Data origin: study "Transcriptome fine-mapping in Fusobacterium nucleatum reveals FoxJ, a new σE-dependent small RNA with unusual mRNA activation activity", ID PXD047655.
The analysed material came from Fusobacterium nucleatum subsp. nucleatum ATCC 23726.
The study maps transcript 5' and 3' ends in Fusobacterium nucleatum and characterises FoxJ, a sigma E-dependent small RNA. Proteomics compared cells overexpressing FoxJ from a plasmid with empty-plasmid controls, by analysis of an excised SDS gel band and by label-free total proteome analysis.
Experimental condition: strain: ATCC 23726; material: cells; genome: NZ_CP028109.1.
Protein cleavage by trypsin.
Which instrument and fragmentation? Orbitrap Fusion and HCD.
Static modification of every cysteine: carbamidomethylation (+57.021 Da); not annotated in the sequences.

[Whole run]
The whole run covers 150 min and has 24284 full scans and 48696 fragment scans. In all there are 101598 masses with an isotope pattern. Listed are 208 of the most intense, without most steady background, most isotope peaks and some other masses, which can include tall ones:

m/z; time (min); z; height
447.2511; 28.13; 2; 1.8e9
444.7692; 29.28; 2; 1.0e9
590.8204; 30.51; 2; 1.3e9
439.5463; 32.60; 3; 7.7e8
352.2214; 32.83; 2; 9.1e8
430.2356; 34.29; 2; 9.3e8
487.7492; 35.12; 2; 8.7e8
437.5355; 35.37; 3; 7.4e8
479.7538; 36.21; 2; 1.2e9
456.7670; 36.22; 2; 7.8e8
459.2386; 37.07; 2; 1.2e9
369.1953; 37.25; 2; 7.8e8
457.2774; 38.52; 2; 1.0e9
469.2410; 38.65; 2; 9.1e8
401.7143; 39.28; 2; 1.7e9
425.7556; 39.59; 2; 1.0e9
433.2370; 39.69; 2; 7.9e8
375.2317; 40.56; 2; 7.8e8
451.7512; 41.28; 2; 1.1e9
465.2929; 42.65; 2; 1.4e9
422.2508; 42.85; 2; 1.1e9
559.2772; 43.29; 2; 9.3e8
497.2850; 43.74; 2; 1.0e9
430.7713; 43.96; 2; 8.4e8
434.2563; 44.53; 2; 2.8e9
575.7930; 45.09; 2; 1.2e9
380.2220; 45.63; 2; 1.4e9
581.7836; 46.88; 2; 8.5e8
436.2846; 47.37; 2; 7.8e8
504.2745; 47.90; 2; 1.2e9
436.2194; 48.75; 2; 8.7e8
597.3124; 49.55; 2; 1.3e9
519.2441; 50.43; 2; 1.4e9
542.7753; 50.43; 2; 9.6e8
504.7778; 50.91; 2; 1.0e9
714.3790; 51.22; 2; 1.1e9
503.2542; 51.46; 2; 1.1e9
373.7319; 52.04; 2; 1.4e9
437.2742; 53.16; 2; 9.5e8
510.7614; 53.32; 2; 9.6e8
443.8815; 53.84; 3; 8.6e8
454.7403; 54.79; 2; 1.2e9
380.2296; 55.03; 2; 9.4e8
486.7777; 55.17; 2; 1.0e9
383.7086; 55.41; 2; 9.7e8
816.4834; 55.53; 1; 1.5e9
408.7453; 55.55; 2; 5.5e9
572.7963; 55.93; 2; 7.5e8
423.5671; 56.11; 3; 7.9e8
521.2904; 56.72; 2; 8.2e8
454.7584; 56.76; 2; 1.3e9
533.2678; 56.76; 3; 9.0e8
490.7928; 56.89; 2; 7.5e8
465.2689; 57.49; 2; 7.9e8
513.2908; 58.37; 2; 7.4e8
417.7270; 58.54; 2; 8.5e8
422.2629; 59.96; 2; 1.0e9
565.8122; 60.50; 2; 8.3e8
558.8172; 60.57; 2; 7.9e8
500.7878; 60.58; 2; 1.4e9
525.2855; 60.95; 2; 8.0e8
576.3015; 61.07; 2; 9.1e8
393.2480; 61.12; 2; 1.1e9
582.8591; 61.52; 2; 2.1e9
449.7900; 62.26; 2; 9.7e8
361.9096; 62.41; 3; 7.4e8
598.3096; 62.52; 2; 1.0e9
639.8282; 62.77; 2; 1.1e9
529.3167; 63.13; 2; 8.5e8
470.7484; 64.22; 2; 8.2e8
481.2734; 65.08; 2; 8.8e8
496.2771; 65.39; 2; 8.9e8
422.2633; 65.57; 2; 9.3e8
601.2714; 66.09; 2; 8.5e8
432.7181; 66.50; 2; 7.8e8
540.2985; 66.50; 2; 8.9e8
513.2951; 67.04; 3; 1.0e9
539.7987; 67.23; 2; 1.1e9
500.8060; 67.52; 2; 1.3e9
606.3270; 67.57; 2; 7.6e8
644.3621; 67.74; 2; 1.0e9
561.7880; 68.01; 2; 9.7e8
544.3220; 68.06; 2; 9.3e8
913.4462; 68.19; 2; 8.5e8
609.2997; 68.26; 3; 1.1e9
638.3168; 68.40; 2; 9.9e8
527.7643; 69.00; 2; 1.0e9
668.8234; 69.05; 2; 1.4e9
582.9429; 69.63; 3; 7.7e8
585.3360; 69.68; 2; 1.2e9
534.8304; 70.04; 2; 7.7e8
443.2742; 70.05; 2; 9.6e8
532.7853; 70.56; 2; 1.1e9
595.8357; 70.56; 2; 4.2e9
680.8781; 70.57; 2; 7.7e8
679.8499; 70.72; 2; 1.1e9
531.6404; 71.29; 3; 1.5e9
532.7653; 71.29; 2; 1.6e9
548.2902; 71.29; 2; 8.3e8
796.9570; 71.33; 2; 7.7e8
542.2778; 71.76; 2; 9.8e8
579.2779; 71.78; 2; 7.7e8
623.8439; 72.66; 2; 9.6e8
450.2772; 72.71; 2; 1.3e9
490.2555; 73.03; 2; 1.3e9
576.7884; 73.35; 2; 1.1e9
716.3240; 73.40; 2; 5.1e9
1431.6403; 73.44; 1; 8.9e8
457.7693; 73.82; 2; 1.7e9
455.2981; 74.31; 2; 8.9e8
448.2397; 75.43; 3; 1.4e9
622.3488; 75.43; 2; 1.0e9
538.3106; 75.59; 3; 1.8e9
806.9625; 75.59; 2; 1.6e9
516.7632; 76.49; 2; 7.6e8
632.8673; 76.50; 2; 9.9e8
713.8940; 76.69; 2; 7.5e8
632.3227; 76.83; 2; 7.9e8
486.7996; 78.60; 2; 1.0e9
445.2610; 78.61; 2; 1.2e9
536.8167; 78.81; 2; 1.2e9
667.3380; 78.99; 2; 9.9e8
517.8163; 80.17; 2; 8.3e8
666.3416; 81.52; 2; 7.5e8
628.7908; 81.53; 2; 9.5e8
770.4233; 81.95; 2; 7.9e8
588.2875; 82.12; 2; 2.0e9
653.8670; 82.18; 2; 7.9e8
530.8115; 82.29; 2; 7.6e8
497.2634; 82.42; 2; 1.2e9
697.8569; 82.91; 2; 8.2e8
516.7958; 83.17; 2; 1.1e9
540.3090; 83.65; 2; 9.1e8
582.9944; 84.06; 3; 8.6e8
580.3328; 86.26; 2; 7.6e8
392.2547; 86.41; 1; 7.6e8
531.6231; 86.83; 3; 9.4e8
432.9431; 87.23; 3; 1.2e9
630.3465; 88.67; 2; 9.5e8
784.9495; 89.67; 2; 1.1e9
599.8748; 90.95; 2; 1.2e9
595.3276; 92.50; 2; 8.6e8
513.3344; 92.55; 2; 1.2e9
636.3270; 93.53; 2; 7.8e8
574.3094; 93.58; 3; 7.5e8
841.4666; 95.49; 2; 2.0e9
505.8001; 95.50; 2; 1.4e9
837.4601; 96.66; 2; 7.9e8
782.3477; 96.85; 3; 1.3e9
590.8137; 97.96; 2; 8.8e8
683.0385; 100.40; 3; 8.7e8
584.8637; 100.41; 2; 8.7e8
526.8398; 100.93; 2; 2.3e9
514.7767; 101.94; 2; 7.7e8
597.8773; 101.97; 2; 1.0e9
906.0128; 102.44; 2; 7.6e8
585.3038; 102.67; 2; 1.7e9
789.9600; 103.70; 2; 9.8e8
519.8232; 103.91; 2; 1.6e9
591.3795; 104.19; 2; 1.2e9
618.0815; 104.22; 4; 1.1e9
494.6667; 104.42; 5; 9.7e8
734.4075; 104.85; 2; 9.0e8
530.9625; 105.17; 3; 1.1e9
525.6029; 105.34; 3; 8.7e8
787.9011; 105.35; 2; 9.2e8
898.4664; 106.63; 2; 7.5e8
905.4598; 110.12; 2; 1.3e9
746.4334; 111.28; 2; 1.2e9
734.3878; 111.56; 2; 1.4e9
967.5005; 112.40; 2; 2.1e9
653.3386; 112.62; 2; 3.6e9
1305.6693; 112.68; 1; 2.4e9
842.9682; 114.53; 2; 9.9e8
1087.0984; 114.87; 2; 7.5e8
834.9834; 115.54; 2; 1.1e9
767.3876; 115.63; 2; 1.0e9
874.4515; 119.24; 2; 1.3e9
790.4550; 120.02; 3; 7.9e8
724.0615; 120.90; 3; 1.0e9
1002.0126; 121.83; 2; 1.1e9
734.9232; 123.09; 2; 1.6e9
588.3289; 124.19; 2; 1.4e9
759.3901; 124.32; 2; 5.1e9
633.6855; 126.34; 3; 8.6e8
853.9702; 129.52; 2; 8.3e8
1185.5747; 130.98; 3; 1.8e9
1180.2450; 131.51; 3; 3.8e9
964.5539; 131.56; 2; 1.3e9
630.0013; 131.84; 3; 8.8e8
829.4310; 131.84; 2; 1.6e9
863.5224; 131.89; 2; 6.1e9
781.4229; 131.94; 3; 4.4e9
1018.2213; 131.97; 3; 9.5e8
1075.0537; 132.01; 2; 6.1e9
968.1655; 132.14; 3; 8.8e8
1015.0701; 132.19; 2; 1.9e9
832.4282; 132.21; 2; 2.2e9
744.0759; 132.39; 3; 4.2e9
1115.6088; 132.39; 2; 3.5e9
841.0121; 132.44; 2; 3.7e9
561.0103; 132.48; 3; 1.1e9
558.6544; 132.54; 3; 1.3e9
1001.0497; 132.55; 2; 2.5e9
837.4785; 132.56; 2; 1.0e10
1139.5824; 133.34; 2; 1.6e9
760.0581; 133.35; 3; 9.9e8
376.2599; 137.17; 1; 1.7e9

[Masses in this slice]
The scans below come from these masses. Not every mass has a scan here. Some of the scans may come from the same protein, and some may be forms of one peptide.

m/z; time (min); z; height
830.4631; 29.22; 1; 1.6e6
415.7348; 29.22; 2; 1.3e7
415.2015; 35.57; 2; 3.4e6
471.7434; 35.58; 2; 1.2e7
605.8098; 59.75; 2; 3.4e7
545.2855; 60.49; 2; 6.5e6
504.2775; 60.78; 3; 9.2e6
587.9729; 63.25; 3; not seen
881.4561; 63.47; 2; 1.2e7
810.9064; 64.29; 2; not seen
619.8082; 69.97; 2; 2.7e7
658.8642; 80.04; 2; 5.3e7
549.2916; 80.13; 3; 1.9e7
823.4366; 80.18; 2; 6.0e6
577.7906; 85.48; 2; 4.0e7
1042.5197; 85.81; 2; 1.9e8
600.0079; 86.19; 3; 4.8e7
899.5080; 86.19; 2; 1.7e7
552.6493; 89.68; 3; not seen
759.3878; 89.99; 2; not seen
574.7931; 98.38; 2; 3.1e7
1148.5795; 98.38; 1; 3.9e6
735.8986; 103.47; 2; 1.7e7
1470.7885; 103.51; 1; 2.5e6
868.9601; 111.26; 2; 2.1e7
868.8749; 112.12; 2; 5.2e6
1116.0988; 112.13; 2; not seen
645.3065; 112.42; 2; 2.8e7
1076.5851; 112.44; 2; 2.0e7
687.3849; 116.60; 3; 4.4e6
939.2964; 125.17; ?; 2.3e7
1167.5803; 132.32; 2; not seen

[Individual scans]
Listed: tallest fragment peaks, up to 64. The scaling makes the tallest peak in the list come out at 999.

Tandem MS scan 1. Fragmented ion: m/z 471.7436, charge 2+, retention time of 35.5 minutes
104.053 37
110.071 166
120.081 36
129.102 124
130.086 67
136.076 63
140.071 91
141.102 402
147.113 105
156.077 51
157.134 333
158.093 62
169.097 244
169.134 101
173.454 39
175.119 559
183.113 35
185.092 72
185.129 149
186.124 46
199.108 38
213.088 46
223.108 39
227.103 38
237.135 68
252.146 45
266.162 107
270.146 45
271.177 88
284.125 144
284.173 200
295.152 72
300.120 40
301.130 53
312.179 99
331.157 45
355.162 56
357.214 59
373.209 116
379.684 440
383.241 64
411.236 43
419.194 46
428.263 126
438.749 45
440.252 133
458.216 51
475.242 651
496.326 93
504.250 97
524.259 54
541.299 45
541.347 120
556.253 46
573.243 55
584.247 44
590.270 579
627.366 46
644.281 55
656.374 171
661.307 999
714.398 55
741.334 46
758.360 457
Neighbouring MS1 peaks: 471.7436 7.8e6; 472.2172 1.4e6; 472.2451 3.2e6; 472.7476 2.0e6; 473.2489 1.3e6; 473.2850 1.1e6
First choice: LAPADYHR
Reliability: almost certain
Source protein: Phosphatidylserine decarboxylase proenzyme (psd, Q8RGF2)
Peak assignments: y1 at 175.119; y2 at 312.179; y3 at 475.242; y4 at 590.270; y5 at 661.307; y5 2+ at 331.157; y6 at 758.360; y6 2+ at 379.684; b2 at 185.129; y1-NH3 at 158.093; y2-NH3 at 295.152; y3-NH3 at 458.216; y4-NH3 at 573.243; y5-NH3 at 644.281; y6-NH3 at 741.334; a2 at 157.134; int. AP-CO at 141.102; int. AP at 169.097; int. PAD at 284.125; int. YH at 301.130; int. APAD at 355.162; int. PADYH at 584.247; immonium H at 110.071; immonium Y at 136.076

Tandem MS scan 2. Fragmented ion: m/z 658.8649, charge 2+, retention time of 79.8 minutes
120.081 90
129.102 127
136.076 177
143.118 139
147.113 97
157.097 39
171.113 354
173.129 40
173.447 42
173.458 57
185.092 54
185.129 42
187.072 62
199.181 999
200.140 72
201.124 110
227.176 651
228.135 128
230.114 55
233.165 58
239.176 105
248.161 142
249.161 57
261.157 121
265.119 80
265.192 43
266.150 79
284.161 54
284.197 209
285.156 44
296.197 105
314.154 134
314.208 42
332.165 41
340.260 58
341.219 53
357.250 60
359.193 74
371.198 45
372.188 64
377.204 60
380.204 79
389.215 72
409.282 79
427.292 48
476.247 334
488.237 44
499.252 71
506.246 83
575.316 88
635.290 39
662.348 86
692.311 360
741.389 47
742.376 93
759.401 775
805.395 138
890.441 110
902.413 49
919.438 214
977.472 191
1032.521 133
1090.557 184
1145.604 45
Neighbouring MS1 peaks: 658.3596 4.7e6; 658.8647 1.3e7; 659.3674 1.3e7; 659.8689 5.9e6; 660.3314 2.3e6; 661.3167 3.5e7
First choice: IIISMPSVSQNK
Reliability: almost certain
Source protein: Polysaccharide biosynthesis protein (cap5D, D5RFH5)
Peak assignments: y1 at 147.113; y2 at 261.157; y3 at 389.215; y4 at 476.247; y5 at 575.316; y6 at 662.348; y7 at 759.401; y7 2+ at 380.204; y8 at 890.441; y9 at 977.472; y10 at 1090.557; b2 at 227.176; b3 at 340.260; b4 at 427.292; y1-H2O at 129.102; y3-NH3 at 372.188; y7-H2O at 741.389; y7-NH3 at 742.376; y7-H2O 2+ at 371.198; b4-H2O at 409.282; a2 at 199.181; int. PS-CO at 157.097; int. IS-CO at 173.129; int. PS at 185.092; int. IS at 201.124; int. PSV-H2O at 266.150; int. PSV at 284.161; int. IIS-H2O at 296.197; int. ISM-H2O at 314.154; int. IIS at 314.208; int. ISM at 332.165; int. PSVSQ at 499.252
Probably co-isolated: VALLNIGEEETK (2+, m/z 658.36): b2 at 171.113; y2 at 248.161; b3 at 284.197; y3 at 377.204; y4 at 506.246; y5 at 635.290; y6 at 692.311; y7 at 805.395; y8 at 919.438; y9 at 1032.521; y10 at 1145.604

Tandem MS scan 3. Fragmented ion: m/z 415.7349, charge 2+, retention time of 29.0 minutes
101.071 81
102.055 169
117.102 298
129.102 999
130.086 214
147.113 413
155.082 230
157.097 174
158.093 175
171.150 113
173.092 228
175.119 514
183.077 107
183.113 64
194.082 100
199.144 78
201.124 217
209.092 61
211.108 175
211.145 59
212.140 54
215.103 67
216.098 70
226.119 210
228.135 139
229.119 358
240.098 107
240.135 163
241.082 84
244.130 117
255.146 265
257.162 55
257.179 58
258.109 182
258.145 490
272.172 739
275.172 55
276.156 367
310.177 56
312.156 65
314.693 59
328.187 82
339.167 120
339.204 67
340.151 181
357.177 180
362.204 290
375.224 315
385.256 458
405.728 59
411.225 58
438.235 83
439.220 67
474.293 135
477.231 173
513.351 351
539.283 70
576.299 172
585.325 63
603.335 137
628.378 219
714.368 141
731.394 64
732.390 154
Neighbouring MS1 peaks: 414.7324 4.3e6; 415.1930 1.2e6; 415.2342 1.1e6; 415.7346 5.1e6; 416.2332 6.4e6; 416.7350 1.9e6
First choice: VQEVVEK
Reliability: almost certain
Source protein: Polysaccharide biosynthesis protein (cap5D, D5RFH5)
Peak assignments: y1 at 147.113; y2 at 276.156; y3 at 375.224; y4 at 474.293; y5 at 603.335; y6 at 731.394; b2 at 228.135; b3 at 357.177; y1-H2O at 129.102; y1-NH3 at 130.086; y2-H2O at 258.145; y5-H2O at 585.325; y6-NH3 at 714.368; b2-NH3 at 211.108; b3-H2O at 339.167; b3-NH3 at 340.151; b4-H2O at 438.235; b4-NH3 at 439.220; int. EVV-H2O at 310.177; int. EVV at 328.187; immonium Q at 101.071; immonium E at 102.055

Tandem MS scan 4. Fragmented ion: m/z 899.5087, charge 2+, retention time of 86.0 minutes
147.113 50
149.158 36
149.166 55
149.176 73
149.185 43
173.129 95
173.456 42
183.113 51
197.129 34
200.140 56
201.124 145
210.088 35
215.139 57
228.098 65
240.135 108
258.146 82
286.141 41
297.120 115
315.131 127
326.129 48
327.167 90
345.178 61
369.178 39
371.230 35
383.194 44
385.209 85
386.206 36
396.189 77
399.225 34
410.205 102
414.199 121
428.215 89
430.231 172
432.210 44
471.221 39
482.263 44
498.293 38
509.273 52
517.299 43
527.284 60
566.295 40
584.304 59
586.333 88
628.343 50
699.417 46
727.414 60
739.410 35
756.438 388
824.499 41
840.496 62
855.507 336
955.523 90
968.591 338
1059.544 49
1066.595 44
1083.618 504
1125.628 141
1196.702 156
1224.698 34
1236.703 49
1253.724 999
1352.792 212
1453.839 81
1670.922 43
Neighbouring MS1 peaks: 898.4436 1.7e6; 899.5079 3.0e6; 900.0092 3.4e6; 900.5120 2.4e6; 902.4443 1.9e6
First choice: LSGSTVGIDIVGLRPGEK
Reliability: almost certain
Source protein: Polysaccharide biosynthesis protein (cap5D, D5RFH5)
Peak assignments: y1 at 147.113; y4 at 430.231; y5 at 586.333; y6 at 699.417; y7 at 756.438; y8 at 855.507; y9 at 968.591; y10 at 1083.618; y11 at 1196.702; y12 at 1253.724; y13 at 1352.792; y14 at 1453.839; b2 at 201.124; b3 at 258.146; b4 at 345.178; y7-NH3 at 739.410; y10-NH3 at 1066.595; y12-NH3 at 1236.703; b2-H2O at 183.113; b3-H2O at 240.135; b4-H2O at 327.167; b5-H2O at 428.215; b6-H2O at 527.284; b7-H2O at 584.304; a2 at 173.129; int. GID at 286.141; int. TVGI at 371.230; int. VGID at 385.209; int. GIDI at 399.225

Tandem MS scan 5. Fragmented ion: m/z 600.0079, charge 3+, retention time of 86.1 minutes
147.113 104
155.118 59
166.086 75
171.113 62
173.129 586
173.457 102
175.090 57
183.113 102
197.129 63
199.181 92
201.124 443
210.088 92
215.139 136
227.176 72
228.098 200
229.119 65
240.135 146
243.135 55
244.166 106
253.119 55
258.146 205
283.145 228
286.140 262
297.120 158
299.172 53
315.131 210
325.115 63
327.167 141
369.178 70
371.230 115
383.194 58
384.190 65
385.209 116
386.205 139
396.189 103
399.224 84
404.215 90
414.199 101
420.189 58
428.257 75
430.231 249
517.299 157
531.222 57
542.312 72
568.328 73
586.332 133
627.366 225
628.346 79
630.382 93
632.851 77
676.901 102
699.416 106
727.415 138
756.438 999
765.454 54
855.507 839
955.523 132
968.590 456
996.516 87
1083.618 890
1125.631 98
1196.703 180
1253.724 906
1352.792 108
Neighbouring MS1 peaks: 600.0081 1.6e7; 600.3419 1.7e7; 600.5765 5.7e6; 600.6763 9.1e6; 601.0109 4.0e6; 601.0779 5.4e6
Same neutral mass as scan 4, in a different charge state and at about the same time. The peaks in common include scan 4's y6, y7, y8, y9, y10, y11, y12 and y13.
First choice: LSGSTVGIDIVGLRPGEK
Reliability: almost certain
Source protein: Polysaccharide biosynthesis protein (cap5D, D5RFH5)
Peak assignments: y1 at 147.113; y4 at 430.231; y5 at 586.332; y6 at 699.416; y7 at 756.438; y8 at 855.507; y8 2+ at 428.257; y9 at 968.590; y10 at 1083.618; y10 2+ at 542.312; y11 at 1196.703; y12 at 1253.724; y12 2+ at 627.366; y13 at 1352.792; y13 2+ at 676.901; b2 at 201.124; b3 at 258.146; b2-H2O at 183.113; b3-H2O at 240.135; b4-H2O at 327.167; a2 at 173.129; int. GI at 171.113; int. ID at 229.119; int. GID at 286.140; int. TVGI at 371.230; int. VGID at 385.209; int. GIDI at 399.224

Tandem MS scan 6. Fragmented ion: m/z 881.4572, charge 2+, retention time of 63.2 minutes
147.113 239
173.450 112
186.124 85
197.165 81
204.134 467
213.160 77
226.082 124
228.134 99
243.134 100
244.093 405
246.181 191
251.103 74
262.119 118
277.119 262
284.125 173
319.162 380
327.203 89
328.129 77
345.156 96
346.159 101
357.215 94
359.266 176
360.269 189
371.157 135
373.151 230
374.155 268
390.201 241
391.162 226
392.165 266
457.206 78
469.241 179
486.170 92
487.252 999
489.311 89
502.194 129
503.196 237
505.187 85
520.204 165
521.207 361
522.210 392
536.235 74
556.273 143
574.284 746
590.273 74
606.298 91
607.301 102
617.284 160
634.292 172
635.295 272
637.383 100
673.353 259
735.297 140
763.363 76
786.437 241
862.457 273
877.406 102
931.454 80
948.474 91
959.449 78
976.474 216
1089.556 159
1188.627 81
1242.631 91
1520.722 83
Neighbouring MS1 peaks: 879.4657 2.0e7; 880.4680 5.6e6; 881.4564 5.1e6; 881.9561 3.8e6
First choice: KIDYNENVIVSPADGK
Reliability: almost certain
Source protein: Phosphatidylserine decarboxylase proenzyme (psd, Q8RGF2)
Peak assignments: y1 at 147.113; y2 at 204.134; y3 at 319.162; y4 at 390.201; y5 at 487.252; y6 at 574.284; y7 at 673.353; y8 at 786.437; y12 at 1242.631; y14 at 1520.722; b3 at 357.215; b6 at 763.363; b7 at 877.406; b8 at 976.474; b9 at 1089.556; b10 at 1188.627; y2-H2O at 186.124; y5-H2O at 469.241; y6-H2O at 556.273; b8-NH3 at 959.449; a8 at 948.474; int. VI at 213.160; int. NE-H2O at 226.082; int. NE at 244.093; int. PAD at 284.125; int. NVI at 327.203; int. SPAD at 371.157; int. NENV at 457.206

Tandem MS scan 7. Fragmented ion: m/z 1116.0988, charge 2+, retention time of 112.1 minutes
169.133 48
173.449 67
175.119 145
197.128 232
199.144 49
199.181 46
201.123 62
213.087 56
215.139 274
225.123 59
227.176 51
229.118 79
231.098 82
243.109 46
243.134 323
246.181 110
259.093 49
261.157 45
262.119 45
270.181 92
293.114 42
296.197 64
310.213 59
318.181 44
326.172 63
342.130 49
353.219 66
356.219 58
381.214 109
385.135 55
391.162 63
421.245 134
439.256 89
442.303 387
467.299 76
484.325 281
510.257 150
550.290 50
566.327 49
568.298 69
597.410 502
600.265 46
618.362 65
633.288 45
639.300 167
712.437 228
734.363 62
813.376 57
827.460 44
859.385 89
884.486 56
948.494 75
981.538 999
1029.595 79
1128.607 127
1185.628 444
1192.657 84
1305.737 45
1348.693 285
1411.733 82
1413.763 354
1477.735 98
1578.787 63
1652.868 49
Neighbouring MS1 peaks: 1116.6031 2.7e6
First choice: DLNQENVLIYGAGESGVLLVK
Reliability: highly likely
Source protein: Polysaccharide biosynthesis protein (cap5D, D5RFH5)
Peak assignments: y2 at 246.181; y11 at 1029.595; y12 at 1192.657; y13 at 1305.737; b2 at 229.118; b5 at 600.265; b7 at 813.376; a2 at 201.123

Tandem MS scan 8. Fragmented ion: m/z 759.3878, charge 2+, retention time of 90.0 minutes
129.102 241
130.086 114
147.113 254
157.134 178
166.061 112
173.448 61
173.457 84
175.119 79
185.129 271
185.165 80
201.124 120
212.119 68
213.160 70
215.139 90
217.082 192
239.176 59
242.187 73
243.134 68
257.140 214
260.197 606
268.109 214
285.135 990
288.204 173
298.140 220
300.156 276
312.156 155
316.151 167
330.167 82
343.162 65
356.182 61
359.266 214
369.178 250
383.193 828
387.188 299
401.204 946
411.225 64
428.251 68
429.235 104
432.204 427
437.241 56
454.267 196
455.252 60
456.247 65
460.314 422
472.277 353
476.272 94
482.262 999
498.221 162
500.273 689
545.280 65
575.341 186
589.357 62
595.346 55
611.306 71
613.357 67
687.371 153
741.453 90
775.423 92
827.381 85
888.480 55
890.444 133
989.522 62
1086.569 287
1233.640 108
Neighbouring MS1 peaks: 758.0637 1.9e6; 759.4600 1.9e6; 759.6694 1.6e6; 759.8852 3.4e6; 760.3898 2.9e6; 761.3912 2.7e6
First choice: FHFPVDGEISEIK
Reliability: almost certain
Source protein: Phosphatidylserine decarboxylase proenzyme (psd, Q8RGF2)
Peak assignments: y1 at 147.113; y2 at 260.197; y4 at 476.272; y5 at 589.357; y7 at 775.423; y8 at 890.444; y9 at 989.522; y10 at 1086.569; y11 at 1233.640; b2 at 285.135; b3 at 432.204; y1-H2O at 129.102; y1-NH3 at 130.086; y2-H2O at 242.187; a2 at 257.140; int. GEI at 300.156; int. PVD at 312.156; int. EIS at 330.167; int. PVDG at 369.178; int. GEIS at 387.188; int. PVDGE at 498.221; int. PVDGEI at 611.306

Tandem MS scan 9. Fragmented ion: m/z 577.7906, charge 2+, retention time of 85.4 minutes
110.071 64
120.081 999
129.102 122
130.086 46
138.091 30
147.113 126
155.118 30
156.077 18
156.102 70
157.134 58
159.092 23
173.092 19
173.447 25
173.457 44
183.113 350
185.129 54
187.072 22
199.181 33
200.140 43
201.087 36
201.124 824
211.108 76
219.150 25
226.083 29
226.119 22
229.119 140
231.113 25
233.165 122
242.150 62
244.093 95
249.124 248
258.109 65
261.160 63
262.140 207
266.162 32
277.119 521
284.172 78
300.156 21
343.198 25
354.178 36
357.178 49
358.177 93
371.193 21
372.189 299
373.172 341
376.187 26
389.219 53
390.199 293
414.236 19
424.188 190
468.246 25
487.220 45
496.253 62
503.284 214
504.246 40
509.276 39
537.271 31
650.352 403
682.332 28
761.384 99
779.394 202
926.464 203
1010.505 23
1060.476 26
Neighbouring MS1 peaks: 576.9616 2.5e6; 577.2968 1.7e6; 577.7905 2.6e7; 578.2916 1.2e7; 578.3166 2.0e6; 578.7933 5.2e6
First choice: EVFEFIQDK
Reliability: almost certain
Source protein: Polysaccharide biosynthesis protein (cap5D, D5RFH5)
Peak assignments: y1 at 147.113; y2 at 262.140; y3 at 390.199; y4 at 503.284; y5 at 650.352; y6 at 779.394; y7 at 926.464; b2 at 229.119; b3 at 376.187; y1-H2O at 129.102; y1-NH3 at 130.086; y3-H2O at 372.189; y3-NH3 at 373.172; y6-H2O at 761.384; b2-H2O at 211.108; b3-H2O at 358.177; b4-H2O at 487.220; a2 at 201.124; int. FI-CO at 233.165; int. IQ at 242.150; int. QD at 244.093; int. FE-CO at 249.124; int. FI at 261.160; int. FE at 277.119; int. IQD at 357.178; int. FIQ at 389.219; int. FEF at 424.188; int. FIQD at 504.246; int. FEFI at 537.271; immonium F at 120.081

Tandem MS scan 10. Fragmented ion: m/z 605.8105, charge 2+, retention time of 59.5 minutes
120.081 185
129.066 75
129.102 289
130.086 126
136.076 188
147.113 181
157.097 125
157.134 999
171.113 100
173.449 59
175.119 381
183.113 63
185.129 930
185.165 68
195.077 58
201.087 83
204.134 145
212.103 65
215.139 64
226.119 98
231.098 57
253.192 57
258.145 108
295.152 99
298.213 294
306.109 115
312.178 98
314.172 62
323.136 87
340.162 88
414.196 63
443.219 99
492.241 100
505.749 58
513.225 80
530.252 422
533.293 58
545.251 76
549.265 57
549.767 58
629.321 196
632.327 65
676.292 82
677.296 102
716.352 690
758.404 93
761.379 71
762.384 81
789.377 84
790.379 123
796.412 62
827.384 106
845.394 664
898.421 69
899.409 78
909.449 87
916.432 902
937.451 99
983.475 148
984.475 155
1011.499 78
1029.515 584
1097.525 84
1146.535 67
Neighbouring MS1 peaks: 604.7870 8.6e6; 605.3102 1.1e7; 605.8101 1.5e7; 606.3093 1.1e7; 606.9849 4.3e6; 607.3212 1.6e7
First choice: RVCEMIFQK
Reliability: highly likely
Source protein: Polysaccharide biosynthesis protein (cap5D, D5RFH5)
Peak assignments: y1 at 147.113; b4 at 545.251; b5 at 676.292; b6 at 789.377; y1-H2O at 129.102; y1-NH3 at 130.086; y2-NH3 at 258.145; a6 at 761.379; immonium F at 120.081

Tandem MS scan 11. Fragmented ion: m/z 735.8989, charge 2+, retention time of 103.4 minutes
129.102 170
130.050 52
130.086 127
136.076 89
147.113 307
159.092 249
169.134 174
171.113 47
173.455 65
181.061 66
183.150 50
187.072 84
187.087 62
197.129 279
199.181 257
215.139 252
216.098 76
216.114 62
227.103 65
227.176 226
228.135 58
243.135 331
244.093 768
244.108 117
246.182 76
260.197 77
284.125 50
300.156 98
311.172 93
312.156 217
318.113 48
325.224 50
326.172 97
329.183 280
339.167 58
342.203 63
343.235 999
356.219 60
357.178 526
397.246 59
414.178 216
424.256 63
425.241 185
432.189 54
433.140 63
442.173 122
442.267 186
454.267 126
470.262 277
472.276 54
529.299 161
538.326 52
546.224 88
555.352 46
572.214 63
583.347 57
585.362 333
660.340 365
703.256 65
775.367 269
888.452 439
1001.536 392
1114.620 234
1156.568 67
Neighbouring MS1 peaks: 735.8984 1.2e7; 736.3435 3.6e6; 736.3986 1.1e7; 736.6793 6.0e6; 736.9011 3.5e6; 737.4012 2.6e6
First choice: GGEILILDMGEPVK
Reliability: almost certain
Source protein: Polysaccharide biosynthesis protein (cap5D, D5RFH5)
Peak assignments: y1 at 147.113; y2 at 246.182; y3 at 343.235; y4 at 472.276; y5 at 529.299; y6 at 660.340; y7 at 775.367; y8 at 888.452; y9 at 1001.536; y10 at 1114.620; b3 at 244.093; b4 at 357.178; b5 at 470.262; b6 at 583.347; y1-H2O at 129.102; y1-NH3 at 130.086; y3-H2O at 325.224; y4-H2O at 454.267; b4-H2O at 339.167; a3 at 216.098; a4 at 329.183; a5 at 442.267; a6 at 555.352; int. PV-CO at 169.134; int. GE at 187.072; int. PV at 197.129; int. IL-CO at 199.181; int. EI-CO at 215.139; int. EP at 227.103; int. IL at 227.176; int. EI at 243.135; int. GEP at 284.125; int. GEI at 300.156; int. MGE at 318.113; int. EPV at 326.172; int. ILD at 342.203; int. EIL at 356.219; int. DMGE at 433.140

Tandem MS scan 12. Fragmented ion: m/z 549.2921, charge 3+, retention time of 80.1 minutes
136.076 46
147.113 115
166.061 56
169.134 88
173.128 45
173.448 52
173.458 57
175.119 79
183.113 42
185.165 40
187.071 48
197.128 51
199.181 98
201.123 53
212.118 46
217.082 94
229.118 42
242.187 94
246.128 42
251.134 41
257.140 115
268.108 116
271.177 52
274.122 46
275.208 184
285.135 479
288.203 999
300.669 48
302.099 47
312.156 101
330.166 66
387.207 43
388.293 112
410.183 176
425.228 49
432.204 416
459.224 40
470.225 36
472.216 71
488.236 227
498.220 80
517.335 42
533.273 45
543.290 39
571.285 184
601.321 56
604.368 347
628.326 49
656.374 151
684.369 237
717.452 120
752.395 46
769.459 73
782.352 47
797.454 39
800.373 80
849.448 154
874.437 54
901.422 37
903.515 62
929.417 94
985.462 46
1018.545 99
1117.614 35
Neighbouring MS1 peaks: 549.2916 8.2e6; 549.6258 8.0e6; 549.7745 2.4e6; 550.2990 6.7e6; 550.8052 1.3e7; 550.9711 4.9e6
Against scan 8, the neutral mass is about 128.09 Da heavier. The peaks in common include that scan's b2, b3 and y1. Moved by the same mass: scan 8's y2 to 388.293 (y3 here), y4 to 604.368 (y5 here), y5 to 717.452 (y6 here), y7 to 903.515 (y8 here), y8 to 1018.545 (y9 here).
First choice: FHFPVDGEISEIKK
Reliability: almost certain
Source protein: Phosphatidylserine decarboxylase proenzyme (psd, Q8RGF2)
Peak assignments: y1 at 147.113; y2 at 275.208; y3 at 388.293; y4 at 517.335; y5 at 604.368; y6 at 717.452; y8 at 903.515; y9 at 1018.545; y10 at 1117.614; b2 at 285.135; b3 at 432.204; b5 at 628.326; b7 at 800.373; b8 at 929.417; a2 at 257.140; a8 at 901.422; prec-H2O 3+ at 543.290; int. DGE at 302.099; int. PVD at 312.156; int. EIS at 330.166; int. FPVD at 459.224; int. PVDGE at 498.220

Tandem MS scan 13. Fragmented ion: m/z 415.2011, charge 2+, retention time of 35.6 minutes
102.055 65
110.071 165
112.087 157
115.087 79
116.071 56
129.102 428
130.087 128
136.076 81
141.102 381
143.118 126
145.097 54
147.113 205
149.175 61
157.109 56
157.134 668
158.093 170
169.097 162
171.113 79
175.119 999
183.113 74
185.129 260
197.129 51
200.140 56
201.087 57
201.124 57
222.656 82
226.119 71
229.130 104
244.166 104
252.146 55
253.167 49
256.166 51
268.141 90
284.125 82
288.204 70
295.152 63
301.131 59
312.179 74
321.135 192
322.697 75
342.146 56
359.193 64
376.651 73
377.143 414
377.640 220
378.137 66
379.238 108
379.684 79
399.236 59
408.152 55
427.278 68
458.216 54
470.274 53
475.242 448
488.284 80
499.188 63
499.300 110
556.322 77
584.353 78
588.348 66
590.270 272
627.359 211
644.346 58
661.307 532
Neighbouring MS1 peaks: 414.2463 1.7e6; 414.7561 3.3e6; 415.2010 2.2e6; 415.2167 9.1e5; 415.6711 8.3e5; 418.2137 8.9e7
Relative to scan 1, this peptide measures about 113.09 Da lighter. The two peak together, so the shorter may have broken off the longer in the ion source. Recurring here: that scan's y1, y2, y3, y4, y5 and y6 2+.
First choice: APADYHR
Reliability: almost certain
Source protein: Phosphatidylserine decarboxylase proenzyme (psd, Q8RGF2)
Peak assignments: y1 at 175.119; y2 at 312.179; y3 at 475.242; y4 at 590.270; y5 at 661.307; y6 2+ at 379.684; b2 at 169.097; y1-H2O at 157.109; y1-NH3 at 158.093; y2-NH3 at 295.152; y3-NH3 at 458.216; a2 at 141.102; int. PAD at 284.125; immonium H at 110.071; immonium R-NH3 at 112.087; immonium Y at 136.076

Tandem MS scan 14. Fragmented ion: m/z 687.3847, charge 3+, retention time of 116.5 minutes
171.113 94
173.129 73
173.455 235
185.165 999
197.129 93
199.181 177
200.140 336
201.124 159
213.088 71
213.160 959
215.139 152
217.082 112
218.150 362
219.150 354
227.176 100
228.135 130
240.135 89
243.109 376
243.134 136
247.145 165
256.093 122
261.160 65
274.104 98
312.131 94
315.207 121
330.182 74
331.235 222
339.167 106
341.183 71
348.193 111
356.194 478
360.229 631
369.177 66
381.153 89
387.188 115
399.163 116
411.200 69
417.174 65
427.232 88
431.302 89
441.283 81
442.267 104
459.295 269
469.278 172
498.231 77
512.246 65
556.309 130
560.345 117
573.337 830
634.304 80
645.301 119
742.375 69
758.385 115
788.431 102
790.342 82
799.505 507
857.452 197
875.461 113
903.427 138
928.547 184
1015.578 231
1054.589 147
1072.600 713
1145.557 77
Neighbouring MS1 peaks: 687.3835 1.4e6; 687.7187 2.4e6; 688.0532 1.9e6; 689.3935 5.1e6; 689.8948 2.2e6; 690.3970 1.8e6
First choice: VIFVTGGGGSIGSELINQIAK
Reliability: almost certain
Source protein: Polysaccharide biosynthesis protein (cap5D, D5RFH5)
Peak assignments: y2 at 218.150; y3 at 331.235; y5 at 573.337; y7 at 799.505; y8 at 928.547; y9 at 1015.578; y10 at 1072.600; b2 at 213.160; b3 at 360.229; b4 at 459.295; b5 at 560.345; b9 at 788.431; b10 at 875.461; y2-H2O at 200.140; y2-NH3 at 201.124; y4-NH3 at 442.267; y5-NH3 at 556.309; y10-H2O at 1054.589; b4-H2O at 441.283; b10-H2O at 857.452; a2 at 185.165; a4 at 431.302; int. IG at 171.113; int. LI-CO at 199.181; int. EL-CO at 215.139; int. SE at 217.082; int. FV-CO at 219.150; int. LI at 227.176; int. IN at 228.135; int. NQ at 243.109; int. EL at 243.134; int. FV at 247.145; int. GSE-H2O at 256.093; int. IF at 261.160; int. GSE at 274.104; int. FVT-H2O at 330.182; int. FVT at 348.193; int. INQ at 356.194; int. IGSE at 387.188; int. NQIA at 427.232; int. LINQ at 469.278

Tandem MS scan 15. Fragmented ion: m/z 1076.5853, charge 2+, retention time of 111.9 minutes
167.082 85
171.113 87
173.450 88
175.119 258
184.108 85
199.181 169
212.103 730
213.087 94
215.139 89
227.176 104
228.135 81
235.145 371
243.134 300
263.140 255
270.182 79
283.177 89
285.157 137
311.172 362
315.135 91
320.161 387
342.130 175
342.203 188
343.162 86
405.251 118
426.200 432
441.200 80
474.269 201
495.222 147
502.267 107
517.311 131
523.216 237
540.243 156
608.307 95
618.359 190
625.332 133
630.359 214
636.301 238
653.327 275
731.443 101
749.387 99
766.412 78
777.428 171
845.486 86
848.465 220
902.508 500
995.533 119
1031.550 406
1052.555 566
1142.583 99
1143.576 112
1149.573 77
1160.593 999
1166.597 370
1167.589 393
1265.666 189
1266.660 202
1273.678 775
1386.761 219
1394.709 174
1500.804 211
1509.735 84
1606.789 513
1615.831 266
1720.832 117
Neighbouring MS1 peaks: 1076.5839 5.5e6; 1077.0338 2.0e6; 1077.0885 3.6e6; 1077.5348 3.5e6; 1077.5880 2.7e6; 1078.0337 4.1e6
First choice: ILPNVDNLIEEGNLTTQLR
Reliability: almost certain
Source protein: Polysaccharide biosynthesis protein (cap5D, D5RFH5)
Peak assignments: y1 at 175.119; y4 at 517.311; y5 at 618.359; y6 at 731.443; y7 at 845.486; y8 at 902.508; y9 at 1031.550; y10 at 1160.593; y11 at 1273.678; y12 at 1386.761; y13 at 1500.804; y14 at 1615.831; b2 at 227.176; b7 at 766.412; y10-H2O at 1142.583; y10-NH3 at 1143.576; b7-NH3 at 749.387; a2 at 199.181; int. GNL at 285.157; int. PNV at 311.172; int. DNL at 343.162; int. PNVD at 426.200; int. PNVDN at 540.243; int. PNVDNL at 653.327

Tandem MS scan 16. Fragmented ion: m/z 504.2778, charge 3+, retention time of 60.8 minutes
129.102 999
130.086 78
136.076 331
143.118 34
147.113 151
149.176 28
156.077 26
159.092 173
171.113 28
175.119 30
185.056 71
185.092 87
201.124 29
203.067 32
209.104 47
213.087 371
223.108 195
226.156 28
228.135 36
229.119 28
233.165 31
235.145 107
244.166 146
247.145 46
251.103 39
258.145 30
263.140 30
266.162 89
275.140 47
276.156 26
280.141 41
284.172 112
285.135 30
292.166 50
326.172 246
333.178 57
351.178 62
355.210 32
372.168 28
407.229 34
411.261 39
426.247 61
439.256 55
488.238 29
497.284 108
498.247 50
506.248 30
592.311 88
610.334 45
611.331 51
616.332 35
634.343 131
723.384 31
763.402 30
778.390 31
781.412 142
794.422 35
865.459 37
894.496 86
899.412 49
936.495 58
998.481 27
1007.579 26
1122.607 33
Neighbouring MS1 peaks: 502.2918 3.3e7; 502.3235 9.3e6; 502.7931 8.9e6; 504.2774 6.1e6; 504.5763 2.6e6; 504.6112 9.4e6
First choice: YKPDILFHAAAHK
Reliability: almost certain
Source protein: Polysaccharide biosynthesis protein (cap5D, D5RFH5)
Peak assignments: y1 at 147.113; y2 at 284.172; y3 at 355.210; y4 at 426.247; y5 at 497.284; y6 at 634.343; y7 at 781.412; y8 at 894.496; y9 at 1007.579; y10 at 1122.607; y11 2+ at 610.334; b2 at 292.166; y1-H2O at 129.102; y1-NH3 at 130.086; y2-H2O at 266.162; b2-NH3 at 275.140; int. HAA at 280.141; int. PDI at 326.172; int. HAAA at 351.178; int. PDIL at 439.256; int. PDILFH at 723.384; immonium Y at 136.076

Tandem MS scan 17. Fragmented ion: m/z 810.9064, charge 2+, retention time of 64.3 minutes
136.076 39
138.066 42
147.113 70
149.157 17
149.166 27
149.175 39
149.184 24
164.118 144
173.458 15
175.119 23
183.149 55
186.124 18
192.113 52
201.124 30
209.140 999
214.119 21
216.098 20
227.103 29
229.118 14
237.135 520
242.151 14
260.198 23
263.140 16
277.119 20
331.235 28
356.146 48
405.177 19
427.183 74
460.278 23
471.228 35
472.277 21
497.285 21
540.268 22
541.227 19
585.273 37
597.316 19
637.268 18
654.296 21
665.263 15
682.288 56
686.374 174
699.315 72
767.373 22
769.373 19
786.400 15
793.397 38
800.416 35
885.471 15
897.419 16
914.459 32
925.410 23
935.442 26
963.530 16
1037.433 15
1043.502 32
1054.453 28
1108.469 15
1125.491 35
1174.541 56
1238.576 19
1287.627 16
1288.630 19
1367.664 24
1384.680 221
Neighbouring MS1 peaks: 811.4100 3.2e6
First choice: HVPLMENNPEEAIK
Reliability: almost certain
Source protein: Polysaccharide biosynthesis protein (cap5D, D5RFH5)
Peak assignments: y1 at 147.113; y2 at 260.198; y3 at 331.235; y4 at 460.278; y6 at 686.374; y7 at 800.416; y8 at 914.459; y9 at 1043.502; y10 at 1174.541; y11 at 1287.627; y12 at 1384.680; b2 at 237.135; b8 at 935.442; y12-NH3 at 1367.664; a2 at 209.140; int. PE at 227.103; int. PEE at 356.146; int. PEEA at 427.183; int. PLME at 471.228; int. PEEAI at 540.268; int. PLMEN at 585.273; int. PLMENN at 699.315; y11 isotope at 1288.630

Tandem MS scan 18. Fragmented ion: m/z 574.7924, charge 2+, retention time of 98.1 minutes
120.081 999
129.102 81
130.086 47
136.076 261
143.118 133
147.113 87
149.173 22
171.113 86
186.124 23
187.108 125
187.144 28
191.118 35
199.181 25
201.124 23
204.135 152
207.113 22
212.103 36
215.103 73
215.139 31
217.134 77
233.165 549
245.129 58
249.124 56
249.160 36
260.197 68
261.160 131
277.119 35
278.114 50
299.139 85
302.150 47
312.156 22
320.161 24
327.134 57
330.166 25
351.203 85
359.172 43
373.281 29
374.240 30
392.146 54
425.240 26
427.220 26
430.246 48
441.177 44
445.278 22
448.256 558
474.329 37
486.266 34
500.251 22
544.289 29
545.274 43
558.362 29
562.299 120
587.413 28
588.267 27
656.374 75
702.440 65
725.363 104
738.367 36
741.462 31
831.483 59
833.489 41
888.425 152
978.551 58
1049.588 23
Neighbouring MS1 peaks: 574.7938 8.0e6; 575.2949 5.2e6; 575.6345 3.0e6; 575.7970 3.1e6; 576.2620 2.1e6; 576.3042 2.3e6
First choice: FLYYNPFGK
Reliability: almost certain
Source protein: Phosphatidylserine decarboxylase proenzyme (psd, Q8RGF2)
Peak assignments: y1 at 147.113; y2 at 204.135; y3 at 351.203; y4 at 448.256; y5 at 562.299; y6 at 725.363; y7 at 888.425; b2 at 261.160; y1-H2O at 129.102; y1-NH3 at 130.086; y2-H2O at 186.124; y2-NH3 at 187.108; y4-H2O at 430.246; y5-NH3 at 545.274; a2 at 233.165; int. NP at 212.103; int. PF-CO at 217.134; int. PF at 245.129; int. YN at 278.114; int. YY-CO at 299.139; int. PFG at 302.150; int. YY at 327.134; int. NPF at 359.172; int. YYN at 441.177; immonium F at 120.081; immonium Y at 136.076
Probably co-isolated: VAFEDITILK (2+, m/z 574.83): b2 at 171.113; y2 at 260.197; y3 at 373.281; y4 at 474.329; y5 at 587.413; y6 at 702.440; y7 at 831.483; y8 at 978.551; y9 at 1049.588

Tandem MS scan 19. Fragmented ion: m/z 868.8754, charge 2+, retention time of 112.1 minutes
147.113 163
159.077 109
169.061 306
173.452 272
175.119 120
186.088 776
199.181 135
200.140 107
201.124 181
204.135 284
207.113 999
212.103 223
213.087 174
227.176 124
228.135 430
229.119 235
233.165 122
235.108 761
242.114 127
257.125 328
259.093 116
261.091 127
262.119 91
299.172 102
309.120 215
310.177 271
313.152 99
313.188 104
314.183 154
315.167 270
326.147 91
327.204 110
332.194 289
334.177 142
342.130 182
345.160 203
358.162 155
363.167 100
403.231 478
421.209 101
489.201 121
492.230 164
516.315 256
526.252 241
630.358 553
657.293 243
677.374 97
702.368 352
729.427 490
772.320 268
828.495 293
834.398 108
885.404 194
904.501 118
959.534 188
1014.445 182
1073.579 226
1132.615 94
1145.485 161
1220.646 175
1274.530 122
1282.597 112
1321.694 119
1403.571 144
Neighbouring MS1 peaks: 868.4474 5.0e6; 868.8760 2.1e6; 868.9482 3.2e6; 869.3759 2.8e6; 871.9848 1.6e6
First choice: SFVEEMEIDMSEYK
Reliability: almost certain
Source protein: Phosphatidylserine decarboxylase proenzyme (psd, Q8RGF2)
Peak assignments: y1 at 147.113; y2 at 310.177; y4 at 526.252; y5 at 657.293; y6 at 772.320; y7 at 885.404; y8 at 1014.445; y9 at 1145.485; y10 at 1274.530; y11 at 1403.571; b2 at 235.108; b3 at 334.177; y3-H2O at 421.209; a2 at 207.113; int. VEE at 358.162; int. VEEM at 489.201
Probably co-isolated: GQASATFNMVVNLAQGK (2+, m/z 868.44): b2 at 186.088; y2 at 204.135; b3 at 257.125; y3 at 332.194; y4 at 403.231; y5 at 516.315; y6 at 630.358; y7 at 729.427; y8 at 828.495; y9 at 959.534; y10 at 1073.579; y11 at 1220.646; y12 at 1321.694

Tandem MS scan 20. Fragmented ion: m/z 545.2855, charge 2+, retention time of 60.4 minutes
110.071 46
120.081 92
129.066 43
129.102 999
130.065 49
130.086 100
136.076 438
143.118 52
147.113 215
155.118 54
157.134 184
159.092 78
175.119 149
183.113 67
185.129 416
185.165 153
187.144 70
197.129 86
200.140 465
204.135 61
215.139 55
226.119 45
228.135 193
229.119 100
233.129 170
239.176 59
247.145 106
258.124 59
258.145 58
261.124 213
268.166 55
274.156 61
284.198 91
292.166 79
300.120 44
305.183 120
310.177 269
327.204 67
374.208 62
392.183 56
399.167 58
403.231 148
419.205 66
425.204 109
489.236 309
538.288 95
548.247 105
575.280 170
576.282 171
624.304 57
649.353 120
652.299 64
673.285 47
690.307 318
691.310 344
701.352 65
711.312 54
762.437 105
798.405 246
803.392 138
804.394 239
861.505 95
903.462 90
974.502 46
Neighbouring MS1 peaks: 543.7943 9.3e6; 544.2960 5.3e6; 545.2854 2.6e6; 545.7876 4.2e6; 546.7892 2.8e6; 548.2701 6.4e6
First choice: KYPYLDYK
Reliability: almost certain
Source protein: Polysaccharide biosynthesis protein (cap5D, D5RFH5)
Peak assignments: y1 at 147.113; y2 at 310.177; y3 at 425.204; y4 at 538.288; y5 at 701.352; y6 at 798.405; b2 at 292.166; y1-H2O at 129.102; y1-NH3 at 130.086; b2-H2O at 274.156; immonium Y at 136.076

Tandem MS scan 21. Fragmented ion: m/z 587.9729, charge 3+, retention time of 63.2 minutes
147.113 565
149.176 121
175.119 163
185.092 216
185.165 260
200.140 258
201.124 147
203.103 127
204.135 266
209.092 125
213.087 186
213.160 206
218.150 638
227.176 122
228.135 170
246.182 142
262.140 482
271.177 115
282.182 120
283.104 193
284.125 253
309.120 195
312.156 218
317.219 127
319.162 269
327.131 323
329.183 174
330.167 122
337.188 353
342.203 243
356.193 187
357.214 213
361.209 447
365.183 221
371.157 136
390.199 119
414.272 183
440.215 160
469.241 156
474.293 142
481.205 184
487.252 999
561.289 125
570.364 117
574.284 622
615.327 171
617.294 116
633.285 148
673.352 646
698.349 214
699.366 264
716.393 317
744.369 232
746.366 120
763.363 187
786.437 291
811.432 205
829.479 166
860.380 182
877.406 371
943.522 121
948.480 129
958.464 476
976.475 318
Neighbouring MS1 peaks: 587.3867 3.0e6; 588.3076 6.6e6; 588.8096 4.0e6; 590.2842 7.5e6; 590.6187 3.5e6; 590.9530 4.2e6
Same neutral mass as scan 6, in a different charge state and at about the same time. Shared peaks include that scan's y1, y2, y3, y4, y5, y6, y7 and y8.
First choice: KIDYNENVIVSPADGK
Reliability: almost certain
Source protein: Phosphatidylserine decarboxylase proenzyme (psd, Q8RGF2)
Peak assignments: y1 at 147.113; y2 at 204.135; y3 at 319.162; y4 at 390.199; y5 at 487.252; y6 at 574.284; y7 at 673.352; y8 at 786.437; b3 at 357.214; b6 at 763.363; b7 at 877.406; b8 at 976.475; y5-H2O at 469.241; b5-NH3 at 617.294; b7-NH3 at 860.380; b8-H2O at 958.464; a8 at 948.480; int. PAD at 284.125; int. SPAD at 371.157
Probably co-isolated: ETNLQNIVDK (2+, m/z 587.31): y2 at 262.140; y3 at 361.209; y4 at 474.293; y6 at 716.393; y7 at 829.479; y8 at 943.522

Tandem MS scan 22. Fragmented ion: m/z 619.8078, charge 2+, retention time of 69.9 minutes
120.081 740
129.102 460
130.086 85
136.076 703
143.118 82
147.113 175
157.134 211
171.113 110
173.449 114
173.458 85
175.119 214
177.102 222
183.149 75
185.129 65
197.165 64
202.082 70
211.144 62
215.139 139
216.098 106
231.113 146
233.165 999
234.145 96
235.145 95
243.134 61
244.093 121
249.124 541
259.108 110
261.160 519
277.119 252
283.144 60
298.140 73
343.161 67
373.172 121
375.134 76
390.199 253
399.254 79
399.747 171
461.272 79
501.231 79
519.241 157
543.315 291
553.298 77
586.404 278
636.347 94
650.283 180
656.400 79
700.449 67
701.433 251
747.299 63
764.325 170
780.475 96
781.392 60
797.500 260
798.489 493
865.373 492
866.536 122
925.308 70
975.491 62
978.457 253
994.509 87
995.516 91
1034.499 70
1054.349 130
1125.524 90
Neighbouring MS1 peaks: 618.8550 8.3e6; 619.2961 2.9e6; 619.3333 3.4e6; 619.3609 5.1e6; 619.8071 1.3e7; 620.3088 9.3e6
First choice: IFITNMENEK
Reliability: almost certain
Source protein: Polysaccharide biosynthesis protein (cap5D, D5RFH5)
Peak assignments: y1 at 147.113; y3 at 390.199; y4 at 519.241; y5 at 650.283; y6 at 764.325; y7 at 865.373; y8 at 978.457; y9 at 1125.524; b2 at 261.160; y1-H2O at 129.102; y1-NH3 at 130.086; y3-NH3 at 373.172; y4-H2O at 501.231; y6-NH3 at 747.299; a2 at 233.165; int. NME at 375.134; immonium F at 120.081

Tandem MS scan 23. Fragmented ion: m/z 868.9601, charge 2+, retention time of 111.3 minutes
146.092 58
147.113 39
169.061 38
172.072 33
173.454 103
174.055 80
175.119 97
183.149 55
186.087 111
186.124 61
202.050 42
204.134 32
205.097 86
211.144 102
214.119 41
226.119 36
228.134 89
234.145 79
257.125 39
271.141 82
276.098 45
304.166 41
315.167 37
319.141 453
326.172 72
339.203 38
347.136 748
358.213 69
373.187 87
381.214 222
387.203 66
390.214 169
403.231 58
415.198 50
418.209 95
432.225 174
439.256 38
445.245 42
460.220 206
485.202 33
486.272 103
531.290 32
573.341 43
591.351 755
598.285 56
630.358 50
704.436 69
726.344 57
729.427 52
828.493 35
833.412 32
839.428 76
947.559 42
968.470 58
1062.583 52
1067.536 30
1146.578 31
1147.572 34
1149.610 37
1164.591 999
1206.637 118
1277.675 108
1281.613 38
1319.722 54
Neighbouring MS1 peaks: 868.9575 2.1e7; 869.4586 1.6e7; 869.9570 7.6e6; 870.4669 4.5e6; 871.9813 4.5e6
First choice: FGNVLGSN[Deamidated]GSVIPIFSK
Reliability: almost certain
Source protein: Polysaccharide biosynthesis protein (cap5D, D5RFH5)
Peak assignments: y1 at 147.113; y2 at 234.145; y3 at 381.214; y5 at 591.351; y6 at 704.436; y9 at 947.559; y10 at 1062.583; y11 at 1149.610; y12 at 1206.637; y13 at 1319.722; b2 at 205.097; b3 at 319.141; b4 at 418.209; b5 at 531.290; b12 at 1146.578; y5-H2O at 573.341; a4 at 390.214; int. GNV at 271.141; int. PIF at 358.213; int. PIFS at 445.245; b12 isotope at 1147.572

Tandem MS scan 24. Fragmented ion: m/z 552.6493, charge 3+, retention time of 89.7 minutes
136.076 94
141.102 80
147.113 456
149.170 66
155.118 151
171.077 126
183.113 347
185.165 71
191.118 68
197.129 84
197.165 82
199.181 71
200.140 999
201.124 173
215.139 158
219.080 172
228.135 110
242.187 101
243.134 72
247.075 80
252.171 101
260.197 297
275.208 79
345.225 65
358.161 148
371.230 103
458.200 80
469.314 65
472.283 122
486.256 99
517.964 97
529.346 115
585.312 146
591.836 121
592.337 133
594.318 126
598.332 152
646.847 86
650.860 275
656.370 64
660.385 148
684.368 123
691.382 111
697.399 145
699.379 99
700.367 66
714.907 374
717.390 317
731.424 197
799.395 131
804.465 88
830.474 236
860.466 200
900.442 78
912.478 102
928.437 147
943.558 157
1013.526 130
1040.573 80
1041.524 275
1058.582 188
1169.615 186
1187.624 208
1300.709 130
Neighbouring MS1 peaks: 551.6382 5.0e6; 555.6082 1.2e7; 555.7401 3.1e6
First choice: NIKLEDLLGRDEIK
Reliability: almost certain
Source protein: Polysaccharide biosynthesis protein (cap5D, D5RFH5)
Peak assignments: y1 at 147.113; y2 at 260.197; y6 at 717.390; y7 at 830.474; y8 at 943.558; y8 2+ at 472.283; y9 at 1058.582; y10 at 1187.624; y10 2+ at 594.318; y11 at 1300.709; y11 2+ at 650.860; y12 2+ at 714.907; b2 at 228.135; b4 at 469.314; y2-H2O at 242.187; y3-H2O at 371.230; y4-H2O at 486.256; y6-H2O at 699.379; y6-NH3 at 700.367; y9-H2O at 1040.573; y10-H2O at 1169.615; y10-H2O 2+ at 585.312; a2 at 200.140; int. LE-CO at 215.139; int. LE at 243.134; int. LED at 358.161; int. GRDE at 458.200

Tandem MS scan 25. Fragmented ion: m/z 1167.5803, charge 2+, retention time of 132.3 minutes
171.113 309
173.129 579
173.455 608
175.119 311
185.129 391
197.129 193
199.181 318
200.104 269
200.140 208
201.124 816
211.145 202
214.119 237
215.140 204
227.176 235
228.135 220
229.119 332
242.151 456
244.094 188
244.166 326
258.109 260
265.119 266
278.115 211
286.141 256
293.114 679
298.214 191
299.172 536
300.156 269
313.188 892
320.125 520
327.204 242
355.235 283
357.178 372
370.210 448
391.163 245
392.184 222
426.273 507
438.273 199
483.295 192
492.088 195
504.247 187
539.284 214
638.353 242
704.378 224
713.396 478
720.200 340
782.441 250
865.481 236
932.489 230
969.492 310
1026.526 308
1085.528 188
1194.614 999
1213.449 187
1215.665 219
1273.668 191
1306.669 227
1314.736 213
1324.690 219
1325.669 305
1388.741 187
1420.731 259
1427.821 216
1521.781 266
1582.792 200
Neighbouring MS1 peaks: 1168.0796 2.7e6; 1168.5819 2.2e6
First choice: FGDIAMFDIGATMVGGIVQTYK
Reliability: more likely than not
Source protein: Phosphatidylserine decarboxylase proenzyme (psd, Q8RGF2), if the peptide is right
Peak assignments: y4 at 539.284; y5 at 638.353; y8 at 865.481; y13 at 1324.690; b3 at 320.125; b5 at 504.247; y21-NH3 2+ at 1085.528

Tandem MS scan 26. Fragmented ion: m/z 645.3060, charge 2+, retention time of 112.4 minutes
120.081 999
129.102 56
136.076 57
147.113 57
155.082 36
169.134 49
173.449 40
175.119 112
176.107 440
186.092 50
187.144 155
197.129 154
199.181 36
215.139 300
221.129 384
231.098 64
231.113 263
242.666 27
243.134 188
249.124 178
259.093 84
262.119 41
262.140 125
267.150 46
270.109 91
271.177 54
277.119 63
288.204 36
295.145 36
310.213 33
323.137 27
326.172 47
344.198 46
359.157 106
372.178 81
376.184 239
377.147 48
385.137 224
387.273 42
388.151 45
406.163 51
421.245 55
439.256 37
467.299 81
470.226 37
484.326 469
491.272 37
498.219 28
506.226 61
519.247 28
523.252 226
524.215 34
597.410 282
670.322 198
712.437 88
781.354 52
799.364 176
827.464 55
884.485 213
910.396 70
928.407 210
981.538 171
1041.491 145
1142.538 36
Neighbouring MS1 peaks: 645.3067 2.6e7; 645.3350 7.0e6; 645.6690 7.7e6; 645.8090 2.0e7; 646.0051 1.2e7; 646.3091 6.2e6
First choice: FTLEEFFNDK
Reliability: almost certain
Source protein: Phosphatidylserine decarboxylase proenzyme (psd, Q8RGF2)
Peak assignments: y1 at 147.113; y2 at 262.140; y3 at 376.184; y4 at 523.252; y5 at 670.322; y6 at 799.364; y7 at 928.407; y8 at 1041.491; y9 at 1142.538; b2 at 249.124; y1-H2O at 129.102; y3-NH3 at 359.157; y4-NH3 at 506.226; y6-H2O at 781.354; y7-H2O at 910.396; b2-H2O at 231.113; b3-H2O at 344.198; a2 at 221.129; int. TL-CO at 187.144; int. TL-H2O at 197.129; int. TL at 215.139; int. EE-CO at 231.098; int. EE at 259.093; int. FN at 262.119; int. FF-CO at 267.150; int. EF at 277.119; int. FF at 295.145; int. LEE at 372.178; int. FND at 377.147; int. EEF-H2O at 388.151; int. EEF at 406.163; int. LEEF at 519.247; int. FFND at 524.215; immonium F at 120.081
Probably co-isolated: ELLTEYGFPGDDIPVIR (3+, m/z 645.34): y1 at 175.119; b2 at 243.134; y2 at 288.204; y3 at 387.273; y4 at 484.326; y5 at 597.410; y6 at 712.437; y7 at 827.464; y8 at 884.485; y9 at 981.538

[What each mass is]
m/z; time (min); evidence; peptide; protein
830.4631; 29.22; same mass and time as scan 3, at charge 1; VQEVVEK; cap5D
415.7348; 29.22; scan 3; VQEVVEK; cap5D
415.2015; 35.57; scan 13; APADYHR; psd
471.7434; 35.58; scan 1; LAPADYHR; psd
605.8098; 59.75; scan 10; RVCEMIFQK; cap5D
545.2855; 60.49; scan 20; KYPYLDYK; cap5D
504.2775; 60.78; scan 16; YKPDILFHAAAHK; cap5D
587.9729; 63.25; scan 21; KIDYNENVIVSPADGK; psd
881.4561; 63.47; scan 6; KIDYNENVIVSPADGK; psd
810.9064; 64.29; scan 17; HVPLMENNPEEAIK; cap5D
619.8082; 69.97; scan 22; IFITNMENEK; cap5D
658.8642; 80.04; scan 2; IIISMPSVSQNK; cap5D
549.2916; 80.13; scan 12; FHFPVDGEISEIKK; psd
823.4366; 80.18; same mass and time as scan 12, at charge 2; FHFPVDGEISEIKK; psd
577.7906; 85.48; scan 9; EVFEFIQDK; cap5D
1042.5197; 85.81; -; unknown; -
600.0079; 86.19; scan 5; LSGSTVGIDIVGLRPGEK; cap5D
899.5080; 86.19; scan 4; LSGSTVGIDIVGLRPGEK; cap5D
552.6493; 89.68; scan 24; NIKLEDLLGRDEIK; cap5D
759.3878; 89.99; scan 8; FHFPVDGEISEIK; psd
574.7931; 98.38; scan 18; FLYYNPFGK; psd
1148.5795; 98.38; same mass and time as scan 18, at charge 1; FLYYNPFGK; psd
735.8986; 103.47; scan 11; GGEILILDMGEPVK; cap5D
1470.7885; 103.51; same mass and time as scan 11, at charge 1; GGEILILDMGEPVK; cap5D
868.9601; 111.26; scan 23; FGNVLGSN[Deamidated]GSVIPIFSK; cap5D
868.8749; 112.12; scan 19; SFVEEMEIDMSEYK; psd
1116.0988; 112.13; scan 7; DLNQENVLIYGAGESGVLLVK; cap5D
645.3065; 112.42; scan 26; FTLEEFFNDK; psd
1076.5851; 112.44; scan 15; ILPNVDNLIEEGNLTTQLR; cap5D
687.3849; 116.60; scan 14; VIFVTGGGGSIGSELINQIAK; cap5D
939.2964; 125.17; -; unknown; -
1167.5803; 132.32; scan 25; FGDIAMFDIGATMVGGIVQTYK (uncertain); psd, if the peptide is right

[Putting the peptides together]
- Scans 1, 6, 8, 12, 13, 18, 19, 21 and 26: 8 peptides of Phosphatidylserine decarboxylase proenzyme (psd, Q8RGF2). These scans cover residues 29-37, 68-81, 104-119, 139-148 and 164-185 of its 300 residues. Scan 25 may belong here too.
- Scans 2, 3, 4, 5, 7, 9, 10, 11, 14, 15, 16, 17, 20, 22, 23 and 24: 15 peptides of Polysaccharide biosynthesis protein (cap5D, D5RFH5). These scans cover residues 135-155, 194-200, 206-217, 235-267, 272-301, 327-334, 353-379, 420-428, 443-459, 497-510, 521-538 and 558-567 of its 607 residues.